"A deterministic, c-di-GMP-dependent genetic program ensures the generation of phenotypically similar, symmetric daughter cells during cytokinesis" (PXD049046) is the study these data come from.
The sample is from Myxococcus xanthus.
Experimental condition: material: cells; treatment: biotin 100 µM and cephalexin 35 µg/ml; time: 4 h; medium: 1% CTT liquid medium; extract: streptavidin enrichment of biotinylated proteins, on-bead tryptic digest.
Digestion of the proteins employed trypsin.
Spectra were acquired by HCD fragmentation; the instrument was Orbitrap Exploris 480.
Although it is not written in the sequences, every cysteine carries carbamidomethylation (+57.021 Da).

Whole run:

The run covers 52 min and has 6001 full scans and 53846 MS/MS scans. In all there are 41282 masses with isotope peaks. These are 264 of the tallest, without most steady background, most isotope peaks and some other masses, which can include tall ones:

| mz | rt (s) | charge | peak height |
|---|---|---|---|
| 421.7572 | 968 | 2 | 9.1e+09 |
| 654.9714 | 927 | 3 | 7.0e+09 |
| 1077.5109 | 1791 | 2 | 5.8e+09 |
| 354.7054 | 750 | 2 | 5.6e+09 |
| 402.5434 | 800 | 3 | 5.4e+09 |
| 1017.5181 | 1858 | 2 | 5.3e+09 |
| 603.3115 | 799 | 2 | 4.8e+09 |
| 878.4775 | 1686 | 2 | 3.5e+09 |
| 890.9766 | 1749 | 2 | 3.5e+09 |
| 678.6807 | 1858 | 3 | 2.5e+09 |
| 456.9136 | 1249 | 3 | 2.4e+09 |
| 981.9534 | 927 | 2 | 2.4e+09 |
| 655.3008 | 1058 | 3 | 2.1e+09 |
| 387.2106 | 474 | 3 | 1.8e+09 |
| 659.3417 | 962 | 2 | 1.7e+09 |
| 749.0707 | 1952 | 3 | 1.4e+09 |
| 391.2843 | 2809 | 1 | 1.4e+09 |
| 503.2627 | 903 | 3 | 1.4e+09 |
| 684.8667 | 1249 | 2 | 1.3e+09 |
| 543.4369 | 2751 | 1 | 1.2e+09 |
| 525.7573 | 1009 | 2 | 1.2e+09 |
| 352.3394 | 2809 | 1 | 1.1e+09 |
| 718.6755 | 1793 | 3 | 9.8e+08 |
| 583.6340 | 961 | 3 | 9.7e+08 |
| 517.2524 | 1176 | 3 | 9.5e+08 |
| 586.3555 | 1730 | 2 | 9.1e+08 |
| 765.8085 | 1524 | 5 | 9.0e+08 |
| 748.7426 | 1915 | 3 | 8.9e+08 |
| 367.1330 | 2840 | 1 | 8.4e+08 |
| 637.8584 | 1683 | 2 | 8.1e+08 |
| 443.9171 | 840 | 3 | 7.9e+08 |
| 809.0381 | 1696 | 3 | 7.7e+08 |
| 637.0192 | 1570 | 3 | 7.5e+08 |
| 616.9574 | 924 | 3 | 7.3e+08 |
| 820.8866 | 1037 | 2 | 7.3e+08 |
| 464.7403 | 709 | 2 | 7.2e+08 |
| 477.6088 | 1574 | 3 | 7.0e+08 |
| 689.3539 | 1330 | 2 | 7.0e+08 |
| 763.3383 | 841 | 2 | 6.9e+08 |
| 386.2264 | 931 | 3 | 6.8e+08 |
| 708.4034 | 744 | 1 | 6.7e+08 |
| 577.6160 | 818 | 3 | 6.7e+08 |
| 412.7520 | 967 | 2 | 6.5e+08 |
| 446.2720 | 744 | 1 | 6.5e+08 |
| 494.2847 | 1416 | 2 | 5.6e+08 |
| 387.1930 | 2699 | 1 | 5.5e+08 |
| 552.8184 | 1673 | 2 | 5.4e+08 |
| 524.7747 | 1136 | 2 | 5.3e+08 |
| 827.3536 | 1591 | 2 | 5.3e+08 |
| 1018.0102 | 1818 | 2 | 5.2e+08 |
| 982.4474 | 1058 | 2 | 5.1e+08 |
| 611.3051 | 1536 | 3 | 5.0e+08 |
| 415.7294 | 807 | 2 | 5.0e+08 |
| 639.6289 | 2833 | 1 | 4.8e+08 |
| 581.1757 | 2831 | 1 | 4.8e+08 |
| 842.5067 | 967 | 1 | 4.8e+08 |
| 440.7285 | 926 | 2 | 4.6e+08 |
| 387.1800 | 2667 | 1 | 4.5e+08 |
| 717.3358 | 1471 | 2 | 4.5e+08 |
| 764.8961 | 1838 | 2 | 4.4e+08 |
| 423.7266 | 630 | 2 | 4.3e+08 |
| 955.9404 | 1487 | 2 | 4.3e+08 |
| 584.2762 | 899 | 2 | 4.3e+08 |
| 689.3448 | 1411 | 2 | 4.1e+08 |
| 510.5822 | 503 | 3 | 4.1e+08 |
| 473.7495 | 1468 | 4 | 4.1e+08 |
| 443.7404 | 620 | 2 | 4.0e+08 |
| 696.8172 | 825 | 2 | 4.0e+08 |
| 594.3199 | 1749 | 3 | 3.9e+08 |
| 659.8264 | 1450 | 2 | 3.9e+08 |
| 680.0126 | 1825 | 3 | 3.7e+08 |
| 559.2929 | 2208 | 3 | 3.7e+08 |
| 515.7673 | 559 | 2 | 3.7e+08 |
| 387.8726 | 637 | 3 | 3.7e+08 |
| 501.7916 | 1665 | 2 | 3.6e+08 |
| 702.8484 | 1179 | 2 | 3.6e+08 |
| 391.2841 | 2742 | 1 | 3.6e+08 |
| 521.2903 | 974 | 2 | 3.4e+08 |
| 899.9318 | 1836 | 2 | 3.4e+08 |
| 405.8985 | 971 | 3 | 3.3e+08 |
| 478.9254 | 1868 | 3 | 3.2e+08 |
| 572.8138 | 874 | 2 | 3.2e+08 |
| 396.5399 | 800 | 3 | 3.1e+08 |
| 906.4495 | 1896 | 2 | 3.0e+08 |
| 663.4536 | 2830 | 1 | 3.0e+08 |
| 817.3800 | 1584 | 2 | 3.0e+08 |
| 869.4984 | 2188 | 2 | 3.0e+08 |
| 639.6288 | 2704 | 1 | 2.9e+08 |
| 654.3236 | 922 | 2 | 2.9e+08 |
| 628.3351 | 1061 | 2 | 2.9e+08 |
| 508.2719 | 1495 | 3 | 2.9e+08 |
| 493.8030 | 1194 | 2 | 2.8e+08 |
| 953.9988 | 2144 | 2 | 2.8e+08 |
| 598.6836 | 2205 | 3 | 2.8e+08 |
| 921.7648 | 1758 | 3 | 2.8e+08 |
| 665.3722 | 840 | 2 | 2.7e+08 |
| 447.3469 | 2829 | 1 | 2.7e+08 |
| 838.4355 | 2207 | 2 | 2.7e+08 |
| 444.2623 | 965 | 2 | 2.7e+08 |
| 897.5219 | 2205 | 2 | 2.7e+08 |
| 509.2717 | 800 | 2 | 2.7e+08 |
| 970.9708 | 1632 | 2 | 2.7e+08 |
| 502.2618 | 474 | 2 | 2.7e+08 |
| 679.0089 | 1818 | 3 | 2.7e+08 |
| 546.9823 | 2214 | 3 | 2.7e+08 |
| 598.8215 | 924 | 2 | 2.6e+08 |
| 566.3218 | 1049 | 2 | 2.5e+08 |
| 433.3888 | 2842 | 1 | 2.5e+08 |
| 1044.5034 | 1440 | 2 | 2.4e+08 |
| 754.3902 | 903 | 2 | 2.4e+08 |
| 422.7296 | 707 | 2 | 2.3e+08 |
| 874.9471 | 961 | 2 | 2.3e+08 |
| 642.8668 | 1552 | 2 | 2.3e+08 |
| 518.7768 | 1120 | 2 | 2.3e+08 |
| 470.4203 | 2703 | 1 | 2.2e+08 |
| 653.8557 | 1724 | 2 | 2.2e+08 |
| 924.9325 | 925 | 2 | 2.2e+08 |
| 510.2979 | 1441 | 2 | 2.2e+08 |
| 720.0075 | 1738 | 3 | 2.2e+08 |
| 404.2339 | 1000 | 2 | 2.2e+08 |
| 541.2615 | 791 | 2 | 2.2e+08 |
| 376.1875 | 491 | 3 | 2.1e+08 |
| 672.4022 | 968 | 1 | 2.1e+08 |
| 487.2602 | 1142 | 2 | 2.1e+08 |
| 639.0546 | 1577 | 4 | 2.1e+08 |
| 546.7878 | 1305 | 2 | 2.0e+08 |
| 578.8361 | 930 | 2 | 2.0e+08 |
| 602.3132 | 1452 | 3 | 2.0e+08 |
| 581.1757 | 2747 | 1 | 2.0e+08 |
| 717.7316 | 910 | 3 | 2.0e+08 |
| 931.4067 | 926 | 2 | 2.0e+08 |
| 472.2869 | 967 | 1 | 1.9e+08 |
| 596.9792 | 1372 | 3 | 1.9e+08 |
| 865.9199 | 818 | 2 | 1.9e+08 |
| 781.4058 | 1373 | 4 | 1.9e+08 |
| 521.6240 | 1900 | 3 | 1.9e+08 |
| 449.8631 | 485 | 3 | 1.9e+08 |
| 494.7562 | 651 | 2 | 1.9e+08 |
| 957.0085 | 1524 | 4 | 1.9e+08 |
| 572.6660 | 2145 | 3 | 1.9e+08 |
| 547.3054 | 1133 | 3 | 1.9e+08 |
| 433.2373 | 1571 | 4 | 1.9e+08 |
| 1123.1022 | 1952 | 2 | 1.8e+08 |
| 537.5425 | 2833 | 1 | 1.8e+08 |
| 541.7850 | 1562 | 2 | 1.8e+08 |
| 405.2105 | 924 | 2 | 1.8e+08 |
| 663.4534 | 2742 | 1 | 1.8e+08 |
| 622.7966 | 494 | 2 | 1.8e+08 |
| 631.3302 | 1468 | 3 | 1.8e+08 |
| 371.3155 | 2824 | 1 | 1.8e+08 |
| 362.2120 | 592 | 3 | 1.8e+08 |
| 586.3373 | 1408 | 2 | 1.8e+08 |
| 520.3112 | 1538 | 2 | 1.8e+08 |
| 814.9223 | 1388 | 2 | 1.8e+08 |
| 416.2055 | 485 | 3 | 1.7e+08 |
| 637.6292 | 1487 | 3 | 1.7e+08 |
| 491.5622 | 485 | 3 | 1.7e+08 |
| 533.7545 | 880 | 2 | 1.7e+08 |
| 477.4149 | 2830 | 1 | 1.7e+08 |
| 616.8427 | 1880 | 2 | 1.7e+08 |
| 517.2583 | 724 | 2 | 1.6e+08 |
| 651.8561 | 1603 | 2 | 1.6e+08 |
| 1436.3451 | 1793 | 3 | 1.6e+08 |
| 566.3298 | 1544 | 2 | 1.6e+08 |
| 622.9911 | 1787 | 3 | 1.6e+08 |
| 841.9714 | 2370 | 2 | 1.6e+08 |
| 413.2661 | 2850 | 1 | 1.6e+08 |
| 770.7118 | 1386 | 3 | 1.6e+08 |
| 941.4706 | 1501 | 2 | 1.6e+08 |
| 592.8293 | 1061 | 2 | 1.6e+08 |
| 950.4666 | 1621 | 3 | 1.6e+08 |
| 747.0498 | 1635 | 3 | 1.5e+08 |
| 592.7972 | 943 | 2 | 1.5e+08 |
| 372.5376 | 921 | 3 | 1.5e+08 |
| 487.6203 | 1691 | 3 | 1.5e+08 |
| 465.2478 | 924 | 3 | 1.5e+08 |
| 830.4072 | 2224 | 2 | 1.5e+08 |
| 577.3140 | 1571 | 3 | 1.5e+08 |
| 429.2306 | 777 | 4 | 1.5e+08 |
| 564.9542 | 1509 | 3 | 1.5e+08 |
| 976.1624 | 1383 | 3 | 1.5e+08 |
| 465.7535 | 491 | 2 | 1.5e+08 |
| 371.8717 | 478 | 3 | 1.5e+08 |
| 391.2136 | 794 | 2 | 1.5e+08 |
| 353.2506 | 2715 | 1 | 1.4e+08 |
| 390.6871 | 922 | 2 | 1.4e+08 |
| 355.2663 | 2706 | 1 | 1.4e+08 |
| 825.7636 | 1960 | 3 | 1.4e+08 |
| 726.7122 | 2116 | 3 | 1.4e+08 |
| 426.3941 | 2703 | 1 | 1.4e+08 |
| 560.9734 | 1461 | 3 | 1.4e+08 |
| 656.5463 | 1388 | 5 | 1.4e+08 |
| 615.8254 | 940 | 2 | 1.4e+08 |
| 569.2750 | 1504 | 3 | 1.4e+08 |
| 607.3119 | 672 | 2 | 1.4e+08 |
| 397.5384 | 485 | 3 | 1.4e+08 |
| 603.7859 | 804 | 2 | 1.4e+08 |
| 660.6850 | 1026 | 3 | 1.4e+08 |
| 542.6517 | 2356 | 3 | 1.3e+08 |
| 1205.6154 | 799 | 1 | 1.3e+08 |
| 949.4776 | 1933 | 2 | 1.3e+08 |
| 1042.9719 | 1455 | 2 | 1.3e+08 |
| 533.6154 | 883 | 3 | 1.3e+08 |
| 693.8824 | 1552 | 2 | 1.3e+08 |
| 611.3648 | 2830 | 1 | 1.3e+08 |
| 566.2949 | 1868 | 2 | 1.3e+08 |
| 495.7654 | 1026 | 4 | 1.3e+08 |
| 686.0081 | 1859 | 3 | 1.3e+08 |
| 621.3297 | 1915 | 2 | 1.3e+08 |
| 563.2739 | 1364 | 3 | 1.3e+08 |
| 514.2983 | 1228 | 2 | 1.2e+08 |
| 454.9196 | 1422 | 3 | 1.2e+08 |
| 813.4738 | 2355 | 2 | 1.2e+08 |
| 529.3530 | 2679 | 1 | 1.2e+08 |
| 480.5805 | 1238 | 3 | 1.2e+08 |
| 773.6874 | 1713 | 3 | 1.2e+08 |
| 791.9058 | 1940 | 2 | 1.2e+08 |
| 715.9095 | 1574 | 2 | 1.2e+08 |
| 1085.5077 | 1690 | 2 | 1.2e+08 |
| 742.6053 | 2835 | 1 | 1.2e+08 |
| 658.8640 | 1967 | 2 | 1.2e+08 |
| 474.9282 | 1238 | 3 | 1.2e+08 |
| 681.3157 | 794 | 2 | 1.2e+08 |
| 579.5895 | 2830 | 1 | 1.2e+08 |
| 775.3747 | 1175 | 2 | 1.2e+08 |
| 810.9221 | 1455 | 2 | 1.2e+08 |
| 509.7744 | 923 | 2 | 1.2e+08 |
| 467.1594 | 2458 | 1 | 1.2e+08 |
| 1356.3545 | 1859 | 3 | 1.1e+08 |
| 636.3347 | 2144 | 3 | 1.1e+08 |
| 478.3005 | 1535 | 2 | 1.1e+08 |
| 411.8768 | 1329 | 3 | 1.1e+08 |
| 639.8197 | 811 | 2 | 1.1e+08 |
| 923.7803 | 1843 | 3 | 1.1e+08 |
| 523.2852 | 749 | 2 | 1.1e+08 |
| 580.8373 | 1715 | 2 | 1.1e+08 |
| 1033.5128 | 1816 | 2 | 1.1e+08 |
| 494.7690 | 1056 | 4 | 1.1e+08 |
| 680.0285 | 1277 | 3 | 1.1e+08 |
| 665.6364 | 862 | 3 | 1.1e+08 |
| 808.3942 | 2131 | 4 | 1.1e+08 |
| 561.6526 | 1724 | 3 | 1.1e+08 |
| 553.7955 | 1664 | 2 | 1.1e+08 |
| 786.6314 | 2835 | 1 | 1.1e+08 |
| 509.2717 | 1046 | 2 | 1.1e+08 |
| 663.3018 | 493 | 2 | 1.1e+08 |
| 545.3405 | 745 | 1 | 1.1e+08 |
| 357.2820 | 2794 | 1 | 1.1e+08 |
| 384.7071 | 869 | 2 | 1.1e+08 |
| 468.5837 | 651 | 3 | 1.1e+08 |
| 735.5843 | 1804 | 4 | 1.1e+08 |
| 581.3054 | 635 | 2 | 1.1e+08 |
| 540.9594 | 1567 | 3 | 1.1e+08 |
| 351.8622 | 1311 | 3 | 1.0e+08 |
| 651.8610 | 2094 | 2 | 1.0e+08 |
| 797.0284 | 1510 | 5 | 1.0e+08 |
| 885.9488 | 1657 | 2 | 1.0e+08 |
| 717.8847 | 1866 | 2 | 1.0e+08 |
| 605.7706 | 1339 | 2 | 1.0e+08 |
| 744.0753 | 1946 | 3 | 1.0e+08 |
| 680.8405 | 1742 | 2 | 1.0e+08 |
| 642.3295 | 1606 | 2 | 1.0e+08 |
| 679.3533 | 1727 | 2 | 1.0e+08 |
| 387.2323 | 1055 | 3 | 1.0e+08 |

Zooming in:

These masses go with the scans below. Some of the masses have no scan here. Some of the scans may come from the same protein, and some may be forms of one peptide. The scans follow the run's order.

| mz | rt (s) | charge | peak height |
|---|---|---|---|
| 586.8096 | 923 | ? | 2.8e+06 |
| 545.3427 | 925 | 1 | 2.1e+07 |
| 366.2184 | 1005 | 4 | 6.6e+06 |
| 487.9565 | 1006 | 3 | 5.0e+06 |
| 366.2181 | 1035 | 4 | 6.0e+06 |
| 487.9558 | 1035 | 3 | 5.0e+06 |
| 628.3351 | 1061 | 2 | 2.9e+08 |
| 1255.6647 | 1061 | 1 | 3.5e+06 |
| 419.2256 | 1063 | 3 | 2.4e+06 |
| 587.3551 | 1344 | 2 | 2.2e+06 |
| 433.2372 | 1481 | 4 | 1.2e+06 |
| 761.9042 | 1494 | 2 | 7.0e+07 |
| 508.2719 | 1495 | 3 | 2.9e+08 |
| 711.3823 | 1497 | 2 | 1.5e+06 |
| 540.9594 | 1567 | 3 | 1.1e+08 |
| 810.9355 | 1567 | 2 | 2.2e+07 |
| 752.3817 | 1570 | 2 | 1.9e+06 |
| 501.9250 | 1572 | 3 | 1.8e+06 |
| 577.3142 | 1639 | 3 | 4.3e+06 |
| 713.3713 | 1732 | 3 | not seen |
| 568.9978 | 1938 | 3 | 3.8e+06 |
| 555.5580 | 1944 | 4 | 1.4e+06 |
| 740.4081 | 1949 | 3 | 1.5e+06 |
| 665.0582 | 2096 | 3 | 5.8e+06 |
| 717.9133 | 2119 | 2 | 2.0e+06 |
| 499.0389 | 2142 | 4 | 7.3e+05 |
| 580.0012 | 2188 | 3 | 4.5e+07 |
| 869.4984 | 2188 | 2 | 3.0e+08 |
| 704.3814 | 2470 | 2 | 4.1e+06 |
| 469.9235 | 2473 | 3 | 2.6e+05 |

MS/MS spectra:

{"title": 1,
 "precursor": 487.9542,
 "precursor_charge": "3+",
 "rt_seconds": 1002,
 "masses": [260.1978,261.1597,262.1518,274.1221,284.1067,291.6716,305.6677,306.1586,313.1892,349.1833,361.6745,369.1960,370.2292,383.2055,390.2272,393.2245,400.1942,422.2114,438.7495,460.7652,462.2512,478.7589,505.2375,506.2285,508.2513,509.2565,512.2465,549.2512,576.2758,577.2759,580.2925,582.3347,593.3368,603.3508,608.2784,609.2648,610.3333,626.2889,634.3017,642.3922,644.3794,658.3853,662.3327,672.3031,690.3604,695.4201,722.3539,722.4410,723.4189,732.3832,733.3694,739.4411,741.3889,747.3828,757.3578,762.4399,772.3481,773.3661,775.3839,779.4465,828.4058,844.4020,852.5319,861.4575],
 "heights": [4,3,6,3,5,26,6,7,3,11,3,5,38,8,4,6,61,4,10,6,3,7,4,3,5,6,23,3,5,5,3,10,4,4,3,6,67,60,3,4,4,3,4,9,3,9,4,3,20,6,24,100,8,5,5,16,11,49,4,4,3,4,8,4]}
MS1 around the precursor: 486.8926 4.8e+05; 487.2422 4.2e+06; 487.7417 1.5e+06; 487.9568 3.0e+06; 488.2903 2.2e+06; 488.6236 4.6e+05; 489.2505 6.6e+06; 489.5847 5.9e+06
Labelled peaks:
739.4411,y6
610.3333,b5
400.1942,b3
370.2292,y6(2+)
723.4189,b6
582.3347,a5
695.4201,a6
852.5319,y7
383.2055,internal-PER
305.6677,b5(2+)
642.3922,y5
260.1978,y2
313.1892,y5-NH3(2+)
658.3853,b11(2+)
First choice: DRQPLIPERPIK, confident

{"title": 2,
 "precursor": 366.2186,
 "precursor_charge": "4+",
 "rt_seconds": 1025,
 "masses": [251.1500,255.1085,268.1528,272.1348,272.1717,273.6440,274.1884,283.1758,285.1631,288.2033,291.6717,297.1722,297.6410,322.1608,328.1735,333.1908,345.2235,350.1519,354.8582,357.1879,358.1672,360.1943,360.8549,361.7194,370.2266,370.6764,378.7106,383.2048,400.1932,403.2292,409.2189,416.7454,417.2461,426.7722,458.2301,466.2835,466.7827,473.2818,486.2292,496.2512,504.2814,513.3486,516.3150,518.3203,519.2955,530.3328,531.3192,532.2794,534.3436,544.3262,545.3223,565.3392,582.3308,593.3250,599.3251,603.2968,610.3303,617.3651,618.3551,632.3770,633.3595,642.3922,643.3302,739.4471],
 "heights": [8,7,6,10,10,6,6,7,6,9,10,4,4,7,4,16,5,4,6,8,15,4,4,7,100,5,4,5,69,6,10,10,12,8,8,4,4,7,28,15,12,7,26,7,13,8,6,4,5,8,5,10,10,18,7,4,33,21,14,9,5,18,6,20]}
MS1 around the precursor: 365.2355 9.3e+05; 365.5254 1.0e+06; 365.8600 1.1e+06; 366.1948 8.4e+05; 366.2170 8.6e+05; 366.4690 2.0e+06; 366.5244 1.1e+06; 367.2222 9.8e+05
The same neutral mass as scan 1, in a different charge state and at about the same time. Shared peaks include scan 1's b3, b5, y5, y6 and y6(2+).
Labelled peaks:
370.2266,y6(2+)
400.1932,b3
610.3303,b5
739.4471,y6
642.3922,y5
593.3250,b10-NH3(2+)
272.1348,b2
582.3308,a5
426.7722,y7(2+)
255.1085,b2-NH3
513.3486,y4
361.7194,precursor-H2O(4+)
383.2048,internal-PER
First choice: DRQPLIPERPIK, confident

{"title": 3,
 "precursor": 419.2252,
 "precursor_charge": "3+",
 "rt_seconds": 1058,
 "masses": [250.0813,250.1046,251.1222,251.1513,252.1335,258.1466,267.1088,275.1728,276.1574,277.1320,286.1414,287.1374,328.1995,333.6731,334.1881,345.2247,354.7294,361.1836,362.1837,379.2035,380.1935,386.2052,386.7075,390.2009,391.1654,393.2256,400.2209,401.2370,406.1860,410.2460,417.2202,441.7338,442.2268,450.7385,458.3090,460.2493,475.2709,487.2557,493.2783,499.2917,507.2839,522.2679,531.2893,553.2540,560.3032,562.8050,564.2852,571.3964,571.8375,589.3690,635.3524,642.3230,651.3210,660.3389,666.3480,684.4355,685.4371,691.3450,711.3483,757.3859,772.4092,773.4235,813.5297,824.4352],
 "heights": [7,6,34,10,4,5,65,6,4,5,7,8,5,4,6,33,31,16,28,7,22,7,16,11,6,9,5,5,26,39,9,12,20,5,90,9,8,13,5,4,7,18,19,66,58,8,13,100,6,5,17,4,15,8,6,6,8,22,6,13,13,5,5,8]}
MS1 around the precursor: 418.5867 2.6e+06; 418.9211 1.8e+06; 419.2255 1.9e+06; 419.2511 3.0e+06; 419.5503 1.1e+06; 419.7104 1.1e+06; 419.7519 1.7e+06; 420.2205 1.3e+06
Labelled peaks:
531.2893,y5
361.1836,y3
757.3859,y7
460.2493,y4
660.3389,y6
386.2052,b4
258.1466,b3
499.2917,b5
642.3230,y6-H2O
First choice: VSAQLPEAVADR, fairly confident

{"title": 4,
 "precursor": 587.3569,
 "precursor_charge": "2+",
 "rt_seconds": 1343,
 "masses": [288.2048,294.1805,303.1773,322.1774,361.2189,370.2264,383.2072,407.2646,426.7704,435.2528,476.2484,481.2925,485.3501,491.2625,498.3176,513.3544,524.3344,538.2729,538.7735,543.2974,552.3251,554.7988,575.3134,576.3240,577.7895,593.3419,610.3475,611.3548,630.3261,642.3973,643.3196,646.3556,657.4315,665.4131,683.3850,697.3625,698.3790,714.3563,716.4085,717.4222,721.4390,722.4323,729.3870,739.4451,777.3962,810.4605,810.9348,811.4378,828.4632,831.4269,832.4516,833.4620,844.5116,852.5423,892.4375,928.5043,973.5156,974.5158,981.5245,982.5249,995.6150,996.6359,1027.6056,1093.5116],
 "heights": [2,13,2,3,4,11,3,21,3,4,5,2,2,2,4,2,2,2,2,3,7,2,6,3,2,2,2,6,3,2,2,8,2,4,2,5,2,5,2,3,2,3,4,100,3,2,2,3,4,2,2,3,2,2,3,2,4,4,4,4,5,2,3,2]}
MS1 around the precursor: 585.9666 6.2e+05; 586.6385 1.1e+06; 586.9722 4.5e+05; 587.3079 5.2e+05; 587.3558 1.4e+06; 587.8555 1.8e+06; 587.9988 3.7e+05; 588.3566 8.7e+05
Relative to scan 1, the neutral mass is about 288.14 Da lighter. Recurring here: that scan's y5, y6, y6(2+) and y7.
Labelled peaks:
739.4451,y6
407.2646,a4
294.1805,a3
370.2264,y6(2+)
361.2189,y6-H2O(2+)
435.2528,b4
383.2072,internal-PER
1027.6056,b9
426.7704,y7(2+)
722.4323,y6-NH3
322.1774,b3
642.3973,y5
852.5423,y7
593.3419,internal-PERPI
721.4390,y6-H2O
513.3544,y4
First choice: [Gln->pyro-Glu]-QPLIPERPIK, fairly confident

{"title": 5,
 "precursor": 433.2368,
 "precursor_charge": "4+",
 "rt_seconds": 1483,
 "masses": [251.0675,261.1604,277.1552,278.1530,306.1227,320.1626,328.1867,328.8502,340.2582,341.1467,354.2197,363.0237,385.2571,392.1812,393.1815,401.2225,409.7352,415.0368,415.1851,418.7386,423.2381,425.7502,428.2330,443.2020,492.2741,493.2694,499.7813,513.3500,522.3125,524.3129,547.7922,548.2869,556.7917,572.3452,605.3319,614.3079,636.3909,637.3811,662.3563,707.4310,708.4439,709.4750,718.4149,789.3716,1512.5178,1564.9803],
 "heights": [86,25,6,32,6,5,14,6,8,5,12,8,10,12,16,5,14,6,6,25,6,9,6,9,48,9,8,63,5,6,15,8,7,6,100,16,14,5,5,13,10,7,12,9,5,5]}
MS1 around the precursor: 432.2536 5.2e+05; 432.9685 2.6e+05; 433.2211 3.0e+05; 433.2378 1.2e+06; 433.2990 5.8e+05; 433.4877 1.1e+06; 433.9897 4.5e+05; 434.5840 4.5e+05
Labelled peaks:
513.3500,y4
492.2741,y8(2+)
418.7386,y7(2+)
614.3079,y10(2+)
547.7922,y9-H2O(2+)
409.7352,y7-H2O(2+)
707.4310,y6
354.2197,y6(2+)
392.1812,internal-LYD
548.2869,y9-NH3(2+)
340.2582,b3
556.7917,y9(2+)
First choice: ILLYDEFEGHPLRK, confident

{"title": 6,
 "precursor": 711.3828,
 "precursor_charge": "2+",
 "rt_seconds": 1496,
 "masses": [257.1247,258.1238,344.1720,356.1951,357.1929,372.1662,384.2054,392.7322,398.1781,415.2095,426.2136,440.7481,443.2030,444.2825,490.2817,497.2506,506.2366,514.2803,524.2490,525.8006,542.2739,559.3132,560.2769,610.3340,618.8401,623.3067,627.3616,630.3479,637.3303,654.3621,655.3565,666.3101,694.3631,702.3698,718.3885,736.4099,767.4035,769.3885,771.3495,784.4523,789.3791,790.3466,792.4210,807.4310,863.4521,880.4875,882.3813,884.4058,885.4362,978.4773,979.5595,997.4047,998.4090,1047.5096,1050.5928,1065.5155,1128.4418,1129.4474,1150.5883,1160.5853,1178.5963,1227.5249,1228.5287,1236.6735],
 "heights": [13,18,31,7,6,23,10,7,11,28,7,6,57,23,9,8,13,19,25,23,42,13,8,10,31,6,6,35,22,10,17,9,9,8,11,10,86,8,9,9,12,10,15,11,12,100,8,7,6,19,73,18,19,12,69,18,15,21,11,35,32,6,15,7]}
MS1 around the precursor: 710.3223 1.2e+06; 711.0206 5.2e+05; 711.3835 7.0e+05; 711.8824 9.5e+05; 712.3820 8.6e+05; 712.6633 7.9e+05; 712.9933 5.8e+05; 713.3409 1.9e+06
Labelled peaks:
880.4875,y8
767.4035,y7
979.5595,y9
1050.5928,y10
443.2030,b5
542.2739,b6
630.3479,y6
1160.5853,b12-H2O
1178.5963,b12
618.8401,y11(2+)
344.1720,a4
415.2095,a5
524.2490,b11-H2O(2+)
444.2825,y4
525.8006,y10(2+)
372.1662,b4
978.4773,b10
514.2803,a6
1065.5155,b11
258.1238,internal-AW
655.3565,b7
792.4210,b8
559.3132,y5
1047.5096,b11-H2O
863.4521,b9
384.2054,y7(2+)
654.3621,y12(2+)
490.2817,y9(2+)
702.3698,precursor-H2O(2+)
1236.6735,y11
440.7481,y8(2+)
357.1929,internal-WAV
627.3616,a7
First choice: GGAWAVIHADSLPK, confident

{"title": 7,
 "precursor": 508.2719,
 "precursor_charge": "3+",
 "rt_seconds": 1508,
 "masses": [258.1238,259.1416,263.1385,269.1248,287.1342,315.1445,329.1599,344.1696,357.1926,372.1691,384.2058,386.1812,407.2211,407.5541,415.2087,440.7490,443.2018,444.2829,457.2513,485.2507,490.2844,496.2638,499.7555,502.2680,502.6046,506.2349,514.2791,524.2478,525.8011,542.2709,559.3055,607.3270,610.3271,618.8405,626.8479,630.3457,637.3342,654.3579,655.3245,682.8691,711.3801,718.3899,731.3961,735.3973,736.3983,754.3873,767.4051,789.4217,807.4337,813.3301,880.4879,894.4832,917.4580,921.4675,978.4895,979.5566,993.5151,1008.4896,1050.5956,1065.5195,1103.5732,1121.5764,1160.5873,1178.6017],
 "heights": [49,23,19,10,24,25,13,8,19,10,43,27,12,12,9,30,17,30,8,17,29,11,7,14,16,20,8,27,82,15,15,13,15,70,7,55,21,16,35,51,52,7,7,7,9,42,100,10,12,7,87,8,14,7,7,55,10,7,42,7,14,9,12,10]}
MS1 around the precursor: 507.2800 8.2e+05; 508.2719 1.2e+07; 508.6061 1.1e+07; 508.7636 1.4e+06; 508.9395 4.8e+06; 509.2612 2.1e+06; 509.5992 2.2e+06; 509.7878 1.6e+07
Relative to scan 6, the neutral mass is about 101.04 Da heavier. Recurring here: that scan's y8, y8(2+), y9, y9(2+), y10, y10(2+), y11(2+) and y12(2+).
Labelled peaks:
767.4051,y7
880.4879,y8
525.8011,y10(2+)
618.8405,y11(2+)
630.3457,y6
979.5566,y9
711.3801,y14(2+)
682.8691,y13(2+)
258.1238,internal-AW
384.2058,y7(2+)
1050.5956,y10
444.2829,y4
440.7490,y8(2+)
490.2844,y9(2+)
386.1812,internal-GAWA
315.1445,internal-GAW
287.1342,b4
259.1416,a4
357.1926,internal-WAV
654.3579,y12(2+)
502.6046,precursor-H2O(3+) 13C
610.3271,y11-NH3(2+)
559.3055,y5
502.2680,precursor-H2O(3+)
329.1599,internal-AWA
269.1248,b4-H2O
372.1691,internal-GGAW
First choice: TGGAWAVIHADSLPK, confident

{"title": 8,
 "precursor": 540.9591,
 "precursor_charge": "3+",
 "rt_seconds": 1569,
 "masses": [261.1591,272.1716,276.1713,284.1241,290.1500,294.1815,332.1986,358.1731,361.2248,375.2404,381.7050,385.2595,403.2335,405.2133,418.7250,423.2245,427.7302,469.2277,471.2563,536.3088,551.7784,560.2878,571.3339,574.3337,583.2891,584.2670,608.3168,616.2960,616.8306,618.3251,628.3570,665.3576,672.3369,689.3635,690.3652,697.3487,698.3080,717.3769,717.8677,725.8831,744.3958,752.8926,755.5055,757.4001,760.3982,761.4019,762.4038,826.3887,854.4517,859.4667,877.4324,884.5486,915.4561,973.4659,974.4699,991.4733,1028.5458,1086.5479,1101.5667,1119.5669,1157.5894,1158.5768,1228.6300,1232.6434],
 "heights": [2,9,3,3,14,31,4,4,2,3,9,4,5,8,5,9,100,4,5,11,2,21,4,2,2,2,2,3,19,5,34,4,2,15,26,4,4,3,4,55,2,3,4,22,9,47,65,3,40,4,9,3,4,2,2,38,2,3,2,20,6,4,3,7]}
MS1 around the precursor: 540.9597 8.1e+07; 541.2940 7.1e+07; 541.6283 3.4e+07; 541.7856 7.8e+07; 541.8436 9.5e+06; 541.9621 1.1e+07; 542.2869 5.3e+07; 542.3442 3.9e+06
Labelled peaks:
762.4038,y6
725.8831,y12(2+)
761.4019,y13(2+)
991.4733,y8
294.1815,y2
690.3652,y11(2+)
560.2878,y9(2+)
1119.5669,y9
616.8306,y10(2+)
290.1500,internal-AAF
536.3088,y4
423.2245,y3
877.4324,y7
381.7050,y6(2+)
405.2133,y3-H2O
1232.6434,y10
471.2563,internal-LKND
403.2335,internal-AAFL
358.1731,internal-KND
859.4667,b8
665.3576,y5
469.2277,internal-PELE
332.1986,internal-AFL
717.3769,y12-NH3(2+)
276.1713,y2-H2O
752.8926,y13-NH3(2+)
616.2960,internal-PELEF
974.4699,y8-H2O 13C
744.3958,y6-H2O
608.3168,y10-NH3(2+)
551.7784,y9-NH3(2+)
1101.5667,y9-H2O
261.1591,internal-FL
973.4659,y8-H2O
First choice: VAAFLKNDPELEFK, confident
Likely co-fragmented peptide: DLPEGWIPR, charge 2, m/z 541.78; its peaks: y2 272.1716, y3 385.2595, y4 571.3339, y5 628.3570, y6 757.4001, y7 854.4517

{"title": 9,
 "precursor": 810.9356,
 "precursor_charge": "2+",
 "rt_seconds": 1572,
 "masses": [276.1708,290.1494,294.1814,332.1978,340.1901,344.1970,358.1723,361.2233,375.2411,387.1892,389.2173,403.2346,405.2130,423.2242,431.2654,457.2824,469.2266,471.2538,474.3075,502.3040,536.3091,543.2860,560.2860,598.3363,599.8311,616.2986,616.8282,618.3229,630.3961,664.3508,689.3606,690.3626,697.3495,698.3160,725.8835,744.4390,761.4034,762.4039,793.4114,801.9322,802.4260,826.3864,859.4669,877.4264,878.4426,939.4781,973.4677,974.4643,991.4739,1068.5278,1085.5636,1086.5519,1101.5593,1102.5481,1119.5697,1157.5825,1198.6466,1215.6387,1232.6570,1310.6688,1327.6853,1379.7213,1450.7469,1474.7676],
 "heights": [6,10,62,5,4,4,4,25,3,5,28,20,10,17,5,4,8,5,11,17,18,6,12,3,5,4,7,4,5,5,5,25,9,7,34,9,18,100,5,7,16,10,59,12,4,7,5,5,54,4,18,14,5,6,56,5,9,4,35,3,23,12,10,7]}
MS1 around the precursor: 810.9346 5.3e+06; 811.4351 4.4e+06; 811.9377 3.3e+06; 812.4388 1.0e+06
Same neutral mass as scan 8, at another charge and at about the same time. The peaks in common include scan 8's y8, y9, y9(2+), y10, y10(2+), y11(2+), y12(2+) and y13(2+).
Labelled peaks:
762.4039,y6
294.1814,y2
859.4669,b8
1119.5697,y9
991.4739,y8
1232.6570,y10
725.8835,y12(2+)
389.2173,b4
690.3626,y11(2+)
361.2233,a4
1327.6853,b12
403.2346,internal-AAFL
536.3091,y4
761.4034,y13(2+)
1085.5636,b10
502.3040,b5
423.2242,y3
802.4260,precursor-NH3(2+)
877.4264,y7
560.2860,y9(2+)
1379.7213,y11
474.3075,a5
405.2130,y3-H2O
290.1494,internal-AAF
1450.7469,y12
1198.6466,b11
744.4390,b7
469.2266,internal-PELE
801.9322,precursor-H2O(2+)
616.8282,y10(2+)
1474.7676,b13
276.1708,y2-H2O
543.2860,b10(2+)
1102.5481,y9-NH3
974.4643,y8-H2O 13C
973.4677,y8-H2O
630.3961,b6
471.2538,internal-LKND
332.1978,internal-AFL
599.8311,b11(2+)
664.3508,b12(2+)
1101.5593,y9-H2O
358.1723,internal-KND
616.2986,internal-PELEF
1215.6387,y10-NH3
1068.5278,b10-NH3
1310.6688,b12-NH3
First choice: VAAFLKNDPELEFK, confident

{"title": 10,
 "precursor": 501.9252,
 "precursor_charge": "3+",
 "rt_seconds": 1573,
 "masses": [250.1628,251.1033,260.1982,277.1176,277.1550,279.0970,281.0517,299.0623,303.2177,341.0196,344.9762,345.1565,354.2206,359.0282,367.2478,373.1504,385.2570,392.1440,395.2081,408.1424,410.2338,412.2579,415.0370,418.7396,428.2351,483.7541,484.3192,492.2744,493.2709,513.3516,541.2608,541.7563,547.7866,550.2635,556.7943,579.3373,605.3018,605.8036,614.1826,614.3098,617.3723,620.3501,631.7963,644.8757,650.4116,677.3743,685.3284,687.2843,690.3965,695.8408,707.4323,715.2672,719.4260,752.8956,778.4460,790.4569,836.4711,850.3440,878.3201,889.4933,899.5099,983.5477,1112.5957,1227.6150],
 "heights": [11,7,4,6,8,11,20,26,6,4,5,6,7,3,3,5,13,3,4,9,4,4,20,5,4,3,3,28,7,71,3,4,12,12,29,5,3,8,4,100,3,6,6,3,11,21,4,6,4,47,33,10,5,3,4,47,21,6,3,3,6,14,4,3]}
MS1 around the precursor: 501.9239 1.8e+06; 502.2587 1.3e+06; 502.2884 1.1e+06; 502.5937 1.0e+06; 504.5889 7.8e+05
Compared with scan 5, this peptide measures about 226.16 Da lighter. Shared peaks include that scan's y4, y6, y6(2+), y7(2+), y8(2+), y9(2+) and y10(2+).
Labelled peaks:
614.3098,y10(2+)
513.3516,y4
695.8408,y11(2+)
707.4323,y6
556.7943,y9(2+)
492.2744,y8(2+)
836.4711,y7
983.5477,y8
547.7866,y9-H2O(2+)
279.0970,internal-YD
650.4116,y5
408.1424,internal-YDE
277.1550,b2
605.8036,y10-NH3(2+)
354.2206,y6(2+)
251.1033,internal-YD-CO
303.2177,y2
277.1176,internal-EF
418.7396,y7(2+)
1112.5957,y9
690.3965,y6-NH3
410.2338,y7-NH3(2+)
392.1440,internal-DEF
605.3018,y10-H2O(2+)
1227.6150,y10
367.2478,internal-PLR
First choice: LYDEFEGHPLRK, confident

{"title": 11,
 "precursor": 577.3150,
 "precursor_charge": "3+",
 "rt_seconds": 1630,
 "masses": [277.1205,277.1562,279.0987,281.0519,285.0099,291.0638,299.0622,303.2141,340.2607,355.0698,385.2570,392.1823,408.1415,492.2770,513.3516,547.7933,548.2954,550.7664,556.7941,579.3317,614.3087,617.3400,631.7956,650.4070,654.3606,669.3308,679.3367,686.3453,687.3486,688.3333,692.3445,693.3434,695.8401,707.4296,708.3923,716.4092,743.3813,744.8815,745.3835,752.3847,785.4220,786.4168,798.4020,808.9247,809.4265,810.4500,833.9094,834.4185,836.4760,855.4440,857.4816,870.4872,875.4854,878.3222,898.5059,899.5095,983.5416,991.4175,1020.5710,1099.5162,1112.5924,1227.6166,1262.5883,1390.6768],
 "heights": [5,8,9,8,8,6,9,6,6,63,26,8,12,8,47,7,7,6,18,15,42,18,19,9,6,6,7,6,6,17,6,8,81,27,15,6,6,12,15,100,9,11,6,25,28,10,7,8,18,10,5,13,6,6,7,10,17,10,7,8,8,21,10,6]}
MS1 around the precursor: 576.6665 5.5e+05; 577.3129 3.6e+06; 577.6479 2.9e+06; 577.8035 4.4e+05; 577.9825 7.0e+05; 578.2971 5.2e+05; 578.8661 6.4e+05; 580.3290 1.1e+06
Same neutral mass as scan 5, at another charge, but 2 min later. Recurring here: that scan's b3, y4, y6, y8(2+), y9(2+) and y10(2+).
Labelled peaks:
752.3847,y12(2+)
695.8401,y11(2+)
513.3516,y4
614.3087,y10(2+)
809.4265,y13(2+) 13C
707.4296,y6
808.9247,y13(2+)
1227.6166,y10
836.4760,y7
556.7941,y9(2+)
983.5416,y8
408.1415,internal-YDE
279.0987,internal-YD
650.4070,y5
277.1562,internal-LY
1112.5924,y9
492.2770,y8(2+)
392.1823,internal-LYD
548.2954,y9-H2O(2+) 13C
547.7933,y9-H2O(2+)
743.3813,y12-H2O(2+)
303.2141,y2
1390.6768,y11
340.2607,b3
277.1205,internal-EF
First choice: ILLYDEFEGHPLRK, confident

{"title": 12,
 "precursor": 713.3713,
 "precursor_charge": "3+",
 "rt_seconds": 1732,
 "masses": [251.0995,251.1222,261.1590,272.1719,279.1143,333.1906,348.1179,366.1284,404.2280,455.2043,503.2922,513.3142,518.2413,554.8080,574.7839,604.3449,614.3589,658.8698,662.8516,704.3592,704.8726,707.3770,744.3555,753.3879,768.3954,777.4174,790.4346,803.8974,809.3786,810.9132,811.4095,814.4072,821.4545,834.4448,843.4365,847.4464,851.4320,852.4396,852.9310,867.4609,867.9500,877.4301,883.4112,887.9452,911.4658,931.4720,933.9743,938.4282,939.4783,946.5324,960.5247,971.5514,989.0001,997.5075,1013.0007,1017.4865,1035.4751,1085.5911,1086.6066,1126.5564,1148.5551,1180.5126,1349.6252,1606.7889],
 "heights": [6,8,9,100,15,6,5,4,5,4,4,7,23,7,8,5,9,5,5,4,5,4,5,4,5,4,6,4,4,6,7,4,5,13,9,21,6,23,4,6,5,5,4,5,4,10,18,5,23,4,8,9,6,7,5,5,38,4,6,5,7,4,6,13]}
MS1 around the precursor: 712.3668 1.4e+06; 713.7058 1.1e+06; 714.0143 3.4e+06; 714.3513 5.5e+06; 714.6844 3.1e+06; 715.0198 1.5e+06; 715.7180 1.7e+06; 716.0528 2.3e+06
Labelled peaks:
272.1719,y2
939.4783,y17(2+)
933.9743,b17(2+)
261.1590,b2
251.1222,y4(2+)
811.4095,y14(2+) 13C
867.4609,y15(2+)
810.9132,y14(2+)
867.9500,b16-NH3(2+)
662.8516,b12(2+)
1013.0007,y18(2+)
704.3592,b7
753.3879,y13(2+)
707.3770,precursor-H2O(3+)
814.4072,y7
First choice: LFGSIDAVDRLHLAENDPR, confident
Likely co-fragmented peptide: GTGVISAEDAIEYGYTGPALR, charge 3, m/z 714.02; its peaks: y5 513.3142, y6 614.3589, y8 834.4448, y9 997.5075, y10 1126.5564

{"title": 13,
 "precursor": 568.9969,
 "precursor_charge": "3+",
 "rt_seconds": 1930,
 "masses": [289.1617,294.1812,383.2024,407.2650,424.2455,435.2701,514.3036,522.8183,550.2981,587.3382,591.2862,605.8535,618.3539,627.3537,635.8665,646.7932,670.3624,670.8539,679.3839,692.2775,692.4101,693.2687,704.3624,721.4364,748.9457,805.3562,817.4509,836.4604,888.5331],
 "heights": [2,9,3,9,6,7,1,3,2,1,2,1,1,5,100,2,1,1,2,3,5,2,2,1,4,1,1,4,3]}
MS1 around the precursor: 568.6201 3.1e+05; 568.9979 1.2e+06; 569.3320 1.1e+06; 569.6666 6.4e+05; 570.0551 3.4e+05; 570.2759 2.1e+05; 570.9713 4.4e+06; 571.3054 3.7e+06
Labelled peaks:
635.8665,b11(2+)
294.1812,a3
435.2701,y3
692.4101,b12(2+)
627.3537,b11-NH3(2+)
748.9457,y12(2+)
383.2024,internal-PER
522.8183,y8(2+)
888.5331,y7
550.2981,y4
514.3036,b9(2+)
721.4364,internal-PERPIK
587.3382,y9(2+)
817.4509,b7
First choice: [Gln->pyro-Glu]-QPLIPERPIKDIFR, confident

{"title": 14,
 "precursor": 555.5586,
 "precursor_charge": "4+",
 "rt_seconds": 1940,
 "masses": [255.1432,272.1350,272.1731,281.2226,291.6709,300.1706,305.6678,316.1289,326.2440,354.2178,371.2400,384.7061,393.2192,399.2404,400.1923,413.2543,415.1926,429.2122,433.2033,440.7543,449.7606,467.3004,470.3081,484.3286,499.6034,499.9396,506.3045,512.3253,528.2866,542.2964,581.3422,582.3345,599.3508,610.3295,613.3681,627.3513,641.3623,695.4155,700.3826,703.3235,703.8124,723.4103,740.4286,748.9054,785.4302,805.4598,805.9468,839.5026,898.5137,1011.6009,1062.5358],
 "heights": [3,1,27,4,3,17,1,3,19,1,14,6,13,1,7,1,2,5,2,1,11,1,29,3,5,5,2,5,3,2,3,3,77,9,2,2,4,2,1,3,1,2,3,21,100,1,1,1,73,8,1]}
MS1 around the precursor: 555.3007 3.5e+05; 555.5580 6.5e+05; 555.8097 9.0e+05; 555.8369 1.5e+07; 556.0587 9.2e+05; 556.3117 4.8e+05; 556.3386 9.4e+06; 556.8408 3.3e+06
Labelled peaks:
748.9054,y10(2+)
610.3295,b5
400.1923,b3
499.9396,y10(3+) 13C
499.6034,y10(3+)
582.3345,a5
627.3513,y8-NH3(2+)
723.4103,b6
695.4155,a6
700.3826,y9(2+)
272.1350,b2
305.6678,b5(2+)
First choice: DRQPLIPERPIK[Biotin]DIFR, doubtful

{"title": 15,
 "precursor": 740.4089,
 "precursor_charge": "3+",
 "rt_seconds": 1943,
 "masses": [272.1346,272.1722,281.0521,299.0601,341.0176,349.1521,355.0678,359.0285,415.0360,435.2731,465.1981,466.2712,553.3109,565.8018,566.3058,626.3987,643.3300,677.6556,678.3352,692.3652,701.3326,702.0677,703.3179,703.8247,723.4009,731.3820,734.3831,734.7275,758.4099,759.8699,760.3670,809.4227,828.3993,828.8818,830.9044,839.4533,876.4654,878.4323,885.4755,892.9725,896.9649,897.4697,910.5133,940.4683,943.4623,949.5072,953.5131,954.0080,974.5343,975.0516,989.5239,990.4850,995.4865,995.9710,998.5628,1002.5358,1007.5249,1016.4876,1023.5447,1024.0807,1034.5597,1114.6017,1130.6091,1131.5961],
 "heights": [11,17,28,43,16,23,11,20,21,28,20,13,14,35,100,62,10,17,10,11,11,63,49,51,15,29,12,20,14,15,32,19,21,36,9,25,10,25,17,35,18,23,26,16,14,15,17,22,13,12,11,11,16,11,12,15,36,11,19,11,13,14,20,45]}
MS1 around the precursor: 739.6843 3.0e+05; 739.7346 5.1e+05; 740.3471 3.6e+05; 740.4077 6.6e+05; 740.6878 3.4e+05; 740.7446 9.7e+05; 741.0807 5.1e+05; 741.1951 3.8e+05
Labelled peaks:
702.0677,y15(3+)
892.9725,b13(2+)
435.2731,y3
910.5133,y13(2+)
734.7275,precursor-NH3(3+)
723.4009,b6
949.5072,b8
553.3109,b9(2+)
1114.6017,y7
974.5343,y14(2+)
272.1346,b2
First choice: DRQPLIPERPIK[Biotin]DIFR, tentative

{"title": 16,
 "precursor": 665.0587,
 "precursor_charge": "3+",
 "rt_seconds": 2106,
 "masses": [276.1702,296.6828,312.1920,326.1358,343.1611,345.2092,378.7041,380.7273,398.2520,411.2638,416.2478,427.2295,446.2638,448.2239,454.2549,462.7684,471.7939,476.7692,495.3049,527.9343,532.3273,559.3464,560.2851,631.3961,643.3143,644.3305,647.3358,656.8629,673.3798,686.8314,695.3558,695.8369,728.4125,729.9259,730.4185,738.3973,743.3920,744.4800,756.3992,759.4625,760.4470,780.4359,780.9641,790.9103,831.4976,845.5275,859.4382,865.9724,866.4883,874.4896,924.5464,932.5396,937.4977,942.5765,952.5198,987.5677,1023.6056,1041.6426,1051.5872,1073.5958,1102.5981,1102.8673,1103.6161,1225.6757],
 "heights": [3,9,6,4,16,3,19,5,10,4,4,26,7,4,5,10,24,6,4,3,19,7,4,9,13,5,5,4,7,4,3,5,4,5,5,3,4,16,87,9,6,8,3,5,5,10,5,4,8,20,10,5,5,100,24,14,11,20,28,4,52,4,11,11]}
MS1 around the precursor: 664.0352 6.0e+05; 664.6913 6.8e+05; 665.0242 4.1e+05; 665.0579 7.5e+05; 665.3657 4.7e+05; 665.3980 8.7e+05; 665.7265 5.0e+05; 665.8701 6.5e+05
Labelled peaks:
942.5765,y8
756.3992,b7
1051.5872,b10
427.2295,b8(2+)
952.5198,b9
471.7939,y8(2+)
1041.6426,y9
378.7041,b7(2+)
532.3273,y4
744.4800,y6
845.5275,y7
631.3961,y5
673.3798,b13-NH3(2+)
312.1920,internal-PTL
476.7692,b9(2+)
411.2638,internal-VPTL
738.3973,b7-H2O
First choice: VRVSEANPVVPTLVPLFR, fairly confident
Likely co-fragmented peptide: NLDLDSIIAEVK, charge 2, m/z 665.37; its peaks: b3 343.1611, y4 446.2638, y5 559.3464, y7 759.4625, y8 874.4896, y9 987.5677, y10 1102.5981

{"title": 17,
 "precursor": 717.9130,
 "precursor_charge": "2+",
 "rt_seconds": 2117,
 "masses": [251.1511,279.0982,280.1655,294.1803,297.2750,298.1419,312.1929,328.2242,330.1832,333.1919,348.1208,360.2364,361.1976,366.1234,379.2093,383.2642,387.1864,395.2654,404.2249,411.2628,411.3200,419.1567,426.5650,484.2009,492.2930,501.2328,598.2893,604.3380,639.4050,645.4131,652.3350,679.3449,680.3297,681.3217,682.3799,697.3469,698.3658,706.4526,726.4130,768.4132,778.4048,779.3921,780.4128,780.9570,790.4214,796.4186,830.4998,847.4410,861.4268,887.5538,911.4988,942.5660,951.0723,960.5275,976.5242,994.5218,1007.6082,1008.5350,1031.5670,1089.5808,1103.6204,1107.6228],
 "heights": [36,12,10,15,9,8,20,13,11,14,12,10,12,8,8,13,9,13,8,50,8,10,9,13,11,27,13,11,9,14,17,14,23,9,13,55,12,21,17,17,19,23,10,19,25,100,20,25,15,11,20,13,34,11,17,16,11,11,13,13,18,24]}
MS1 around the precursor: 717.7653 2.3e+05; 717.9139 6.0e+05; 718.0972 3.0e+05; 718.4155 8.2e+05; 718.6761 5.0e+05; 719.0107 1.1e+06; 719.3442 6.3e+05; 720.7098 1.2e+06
Labelled peaks:
796.4186,b8
697.3469,b7
411.2628,internal-VPTL
501.2328,b5
1107.6228,b11
779.3921,b8-NH3
680.3297,b7-NH3
312.1929,internal-PTL
778.4048,b8-H2O
976.5242,b10-H2O
994.5218,b10
294.1803,internal-PTL-H2O
679.3449,b7-H2O
328.2242,y3
598.2893,b6
1089.5808,b11-H2O
484.2009,b5-NH3
639.4050,y6
387.1864,b4
298.1419,b3-H2O
First choice: VSEANPVVPTLVPL, confident

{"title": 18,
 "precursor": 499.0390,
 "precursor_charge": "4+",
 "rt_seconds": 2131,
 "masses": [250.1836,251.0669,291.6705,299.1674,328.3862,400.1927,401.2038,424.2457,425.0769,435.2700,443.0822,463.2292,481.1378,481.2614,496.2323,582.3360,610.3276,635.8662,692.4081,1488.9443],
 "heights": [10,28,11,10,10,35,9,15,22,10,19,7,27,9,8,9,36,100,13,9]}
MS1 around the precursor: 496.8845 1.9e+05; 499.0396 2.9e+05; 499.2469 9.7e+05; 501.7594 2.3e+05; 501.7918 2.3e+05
Compared with scan 2, the neutral mass is about 531.28 Da heavier. Recurring here: scan 2's b3 and b5. Shifted by that mass, divided by the ion's charge: scan 2's y6(2+) to 635.8662 (y10(2+) here), y7(2+) to 692.4081 (y11(2+) here).
Labelled peaks:
635.8662,y10(2+)
610.3276,b5
400.1927,b3
424.2457,y10(3+)
692.4081,y11(2+)
435.2700,y3
582.3360,a5
First choice: DRQPLIPERPIKDIFR, fairly confident

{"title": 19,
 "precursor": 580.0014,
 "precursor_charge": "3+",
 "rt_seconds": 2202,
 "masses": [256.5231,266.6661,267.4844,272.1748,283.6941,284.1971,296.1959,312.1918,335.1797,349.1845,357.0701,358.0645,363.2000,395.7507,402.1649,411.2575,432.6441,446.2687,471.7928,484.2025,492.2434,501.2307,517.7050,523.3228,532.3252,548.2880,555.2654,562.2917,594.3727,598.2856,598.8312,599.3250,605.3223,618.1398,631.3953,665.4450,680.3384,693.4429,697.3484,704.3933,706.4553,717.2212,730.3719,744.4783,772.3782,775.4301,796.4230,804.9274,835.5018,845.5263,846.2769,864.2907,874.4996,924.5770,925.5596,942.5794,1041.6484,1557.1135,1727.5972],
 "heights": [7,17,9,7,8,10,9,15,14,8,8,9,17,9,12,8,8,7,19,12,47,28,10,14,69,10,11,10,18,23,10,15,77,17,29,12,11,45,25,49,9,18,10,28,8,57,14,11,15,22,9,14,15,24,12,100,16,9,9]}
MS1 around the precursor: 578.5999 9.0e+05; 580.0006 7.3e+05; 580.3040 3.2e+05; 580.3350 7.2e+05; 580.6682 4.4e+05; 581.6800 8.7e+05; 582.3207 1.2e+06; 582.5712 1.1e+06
Compared with scan 16, this peptide measures about 255.17 Da lighter. Shared peaks include that scan's y4, y5, y6, y7, y8, y8(2+) and y9. Moved by the same mass: scan 16's b7 to 501.2307 (b5 here), b9 to 697.3484 (b7 here), b10 to 796.4230 (b8 here).
Labelled peaks:
942.5794,y8
532.3252,y4
631.3953,y5
744.4783,y6
501.2307,b5
697.3484,b7
924.5770,y8-H2O
598.2856,b6
845.5263,y7
471.7928,y8(2+)
266.6661,y4(2+)
1041.6484,y9
312.1918,internal-PTL
796.4230,b8
484.2025,b5-NH3
925.5596,y8-NH3
402.1649,internal-SEAN
296.1959,internal-PVV
First choice: VSEANPVVPTLVPLFR, confident

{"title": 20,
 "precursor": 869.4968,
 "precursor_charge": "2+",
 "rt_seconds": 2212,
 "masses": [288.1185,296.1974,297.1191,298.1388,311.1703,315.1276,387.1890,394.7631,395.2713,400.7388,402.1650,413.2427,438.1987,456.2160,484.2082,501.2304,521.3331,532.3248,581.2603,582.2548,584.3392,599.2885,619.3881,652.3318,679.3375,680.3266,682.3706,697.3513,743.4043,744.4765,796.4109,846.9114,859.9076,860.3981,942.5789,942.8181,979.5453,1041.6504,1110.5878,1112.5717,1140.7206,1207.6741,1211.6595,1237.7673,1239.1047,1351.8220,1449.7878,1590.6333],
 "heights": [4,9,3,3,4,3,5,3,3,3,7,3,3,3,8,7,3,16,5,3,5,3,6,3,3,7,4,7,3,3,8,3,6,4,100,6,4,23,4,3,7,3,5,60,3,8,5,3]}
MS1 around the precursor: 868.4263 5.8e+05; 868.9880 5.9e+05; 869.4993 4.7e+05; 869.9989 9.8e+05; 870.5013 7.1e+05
Same neutral mass as scan 19, in a different charge state and at about the same time. The peaks in common include scan 19's b5, b7, b8, y4, y6, y8 and y9.
Labelled peaks:
942.5789,y8
1237.7673,y11
1041.6504,y9
532.3248,y4
296.1974,internal-PVV
484.2082,b5-NH3
796.4109,b8
1351.8220,y12
402.1650,internal-SEAN
680.3266,b7-NH3
1140.7206,y10
697.3513,b7
501.2304,b5
619.3881,y11(2+)
581.2603,b6-NH3
387.1890,b4
288.1185,internal-SEA
311.1703,internal-NPV
297.1191,internal-EAN-H2O
521.3331,y9(2+)
298.1388,b3-H2O
315.1276,internal-EAN
679.3375,b7-H2O
744.4765,y6
First choice: VSEANPVVPTLVPLFR, fairly confident

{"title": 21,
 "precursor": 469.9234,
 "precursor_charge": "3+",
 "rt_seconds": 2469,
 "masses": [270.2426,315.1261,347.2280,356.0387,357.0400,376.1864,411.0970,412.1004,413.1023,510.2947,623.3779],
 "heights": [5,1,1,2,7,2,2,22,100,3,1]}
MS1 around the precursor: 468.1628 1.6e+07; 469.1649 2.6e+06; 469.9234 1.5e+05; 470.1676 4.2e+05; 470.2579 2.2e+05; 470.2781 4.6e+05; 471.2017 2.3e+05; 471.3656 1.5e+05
Labelled peaks:
510.2947,y4
376.1864,b3
623.3779,y5
347.2280,y3
First choice: FEVVYFLYSLK, fairly confident

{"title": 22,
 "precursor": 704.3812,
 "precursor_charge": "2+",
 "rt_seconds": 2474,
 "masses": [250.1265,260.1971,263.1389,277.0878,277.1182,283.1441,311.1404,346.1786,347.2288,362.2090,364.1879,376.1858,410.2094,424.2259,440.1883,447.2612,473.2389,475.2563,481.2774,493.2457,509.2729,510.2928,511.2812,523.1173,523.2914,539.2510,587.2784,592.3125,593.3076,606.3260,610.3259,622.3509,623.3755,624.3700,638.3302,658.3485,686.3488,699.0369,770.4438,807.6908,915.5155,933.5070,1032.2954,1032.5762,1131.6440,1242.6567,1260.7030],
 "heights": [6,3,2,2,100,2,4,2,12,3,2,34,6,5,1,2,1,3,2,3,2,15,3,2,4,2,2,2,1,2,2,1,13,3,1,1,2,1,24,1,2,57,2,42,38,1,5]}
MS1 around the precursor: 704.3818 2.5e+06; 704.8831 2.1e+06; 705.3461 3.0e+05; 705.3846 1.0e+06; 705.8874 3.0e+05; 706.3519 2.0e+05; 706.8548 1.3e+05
Same neutral mass as scan 21, at another charge and at about the same time. Recurring here: that scan's b3, y3, y4 and y5.
Labelled peaks:
277.1182,b2
933.5070,y7
1032.5762,y8
1131.6440,y9
376.1858,b3
770.4438,y6
510.2928,y4
623.3755,y5
347.2288,y3
410.2094,internal-VYF
424.2259,internal-YFL
523.2914,internal-VYFL
311.1404,internal-YF
260.1971,y2
362.2090,internal-VVY
475.2563,b4
509.2729,internal-VVYF
447.2612,a4
263.1389,internal-VY
283.1441,internal-YF-CO
364.1879,internal-LYS
346.1786,internal-LYS-H2O
First choice: FEVVYFLYSLK, confident

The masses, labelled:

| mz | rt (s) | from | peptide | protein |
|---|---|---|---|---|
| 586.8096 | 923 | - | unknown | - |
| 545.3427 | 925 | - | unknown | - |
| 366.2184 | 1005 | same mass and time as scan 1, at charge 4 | DRQPLIPERPIK | nuoC |
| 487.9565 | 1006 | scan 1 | DRQPLIPERPIK | nuoC |
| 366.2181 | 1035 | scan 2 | DRQPLIPERPIK | nuoC |
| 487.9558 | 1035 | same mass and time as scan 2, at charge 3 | DRQPLIPERPIK | nuoC |
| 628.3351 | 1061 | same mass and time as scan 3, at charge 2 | VSAQLPEAVADR | nuoC |
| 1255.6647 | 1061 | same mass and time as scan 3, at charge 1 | VSAQLPEAVADR | nuoC |
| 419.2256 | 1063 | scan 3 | VSAQLPEAVADR | nuoC |
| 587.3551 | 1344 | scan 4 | [Gln->pyro-Glu]-QPLIPERPIK | nuoC |
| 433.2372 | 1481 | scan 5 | ILLYDEFEGHPLRK | nuoC |
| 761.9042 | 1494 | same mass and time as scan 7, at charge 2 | TGGAWAVIHADSLPK | nuoC |
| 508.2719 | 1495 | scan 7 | TGGAWAVIHADSLPK | nuoC |
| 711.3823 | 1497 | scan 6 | GGAWAVIHADSLPK | nuoC |
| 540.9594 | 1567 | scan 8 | VAAFLKNDPELEFK | nuoC |
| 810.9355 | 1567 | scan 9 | VAAFLKNDPELEFK | nuoC |
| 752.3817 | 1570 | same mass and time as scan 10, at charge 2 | LYDEFEGHPLRK | nuoC |
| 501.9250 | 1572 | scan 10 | LYDEFEGHPLRK | nuoC |
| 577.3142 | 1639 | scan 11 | ILLYDEFEGHPLRK | nuoC |
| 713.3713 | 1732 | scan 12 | LFGSIDAVDRLHLAENDPR | nuoC |
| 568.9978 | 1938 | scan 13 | [Gln->pyro-Glu]-QPLIPERPIKDIFR | nuoC |
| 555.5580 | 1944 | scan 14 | DRQPLIPERPIK[Biotin]DIFR (only a guess) | nuoC, if the peptide is right |
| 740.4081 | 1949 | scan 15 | DRQPLIPERPIK[Biotin]DIFR (only a guess) | nuoC, if the peptide is right |
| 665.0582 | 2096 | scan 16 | VRVSEANPVVPTLVPLFR | nuoC |
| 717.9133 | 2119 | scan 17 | VSEANPVVPTLVPL | nuoC |
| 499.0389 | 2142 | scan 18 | DRQPLIPERPIKDIFR | nuoC |
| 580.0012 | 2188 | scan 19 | VSEANPVVPTLVPLFR | nuoC |
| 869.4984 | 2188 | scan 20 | VSEANPVVPTLVPLFR | nuoC |
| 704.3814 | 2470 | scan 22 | FEVVYFLYSLK | nuoC |
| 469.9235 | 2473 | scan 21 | FEVVYFLYSLK | nuoC |

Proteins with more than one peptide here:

- Scans 1, 2, 3, 4, 5, 6, 7, 8, 9, 10, 11, 12, 13, 16, 17, 18, 19, 20, 21 and 22: 15 peptides of NADH-quinone oxidoreductase subunit C (nuoC, A0A4Y6CT84). These scans cover residues 4-15, 20-78, 87-104, 130-143 and 149-164 of its 172 residues. Scans 14 and 15 may belong here too.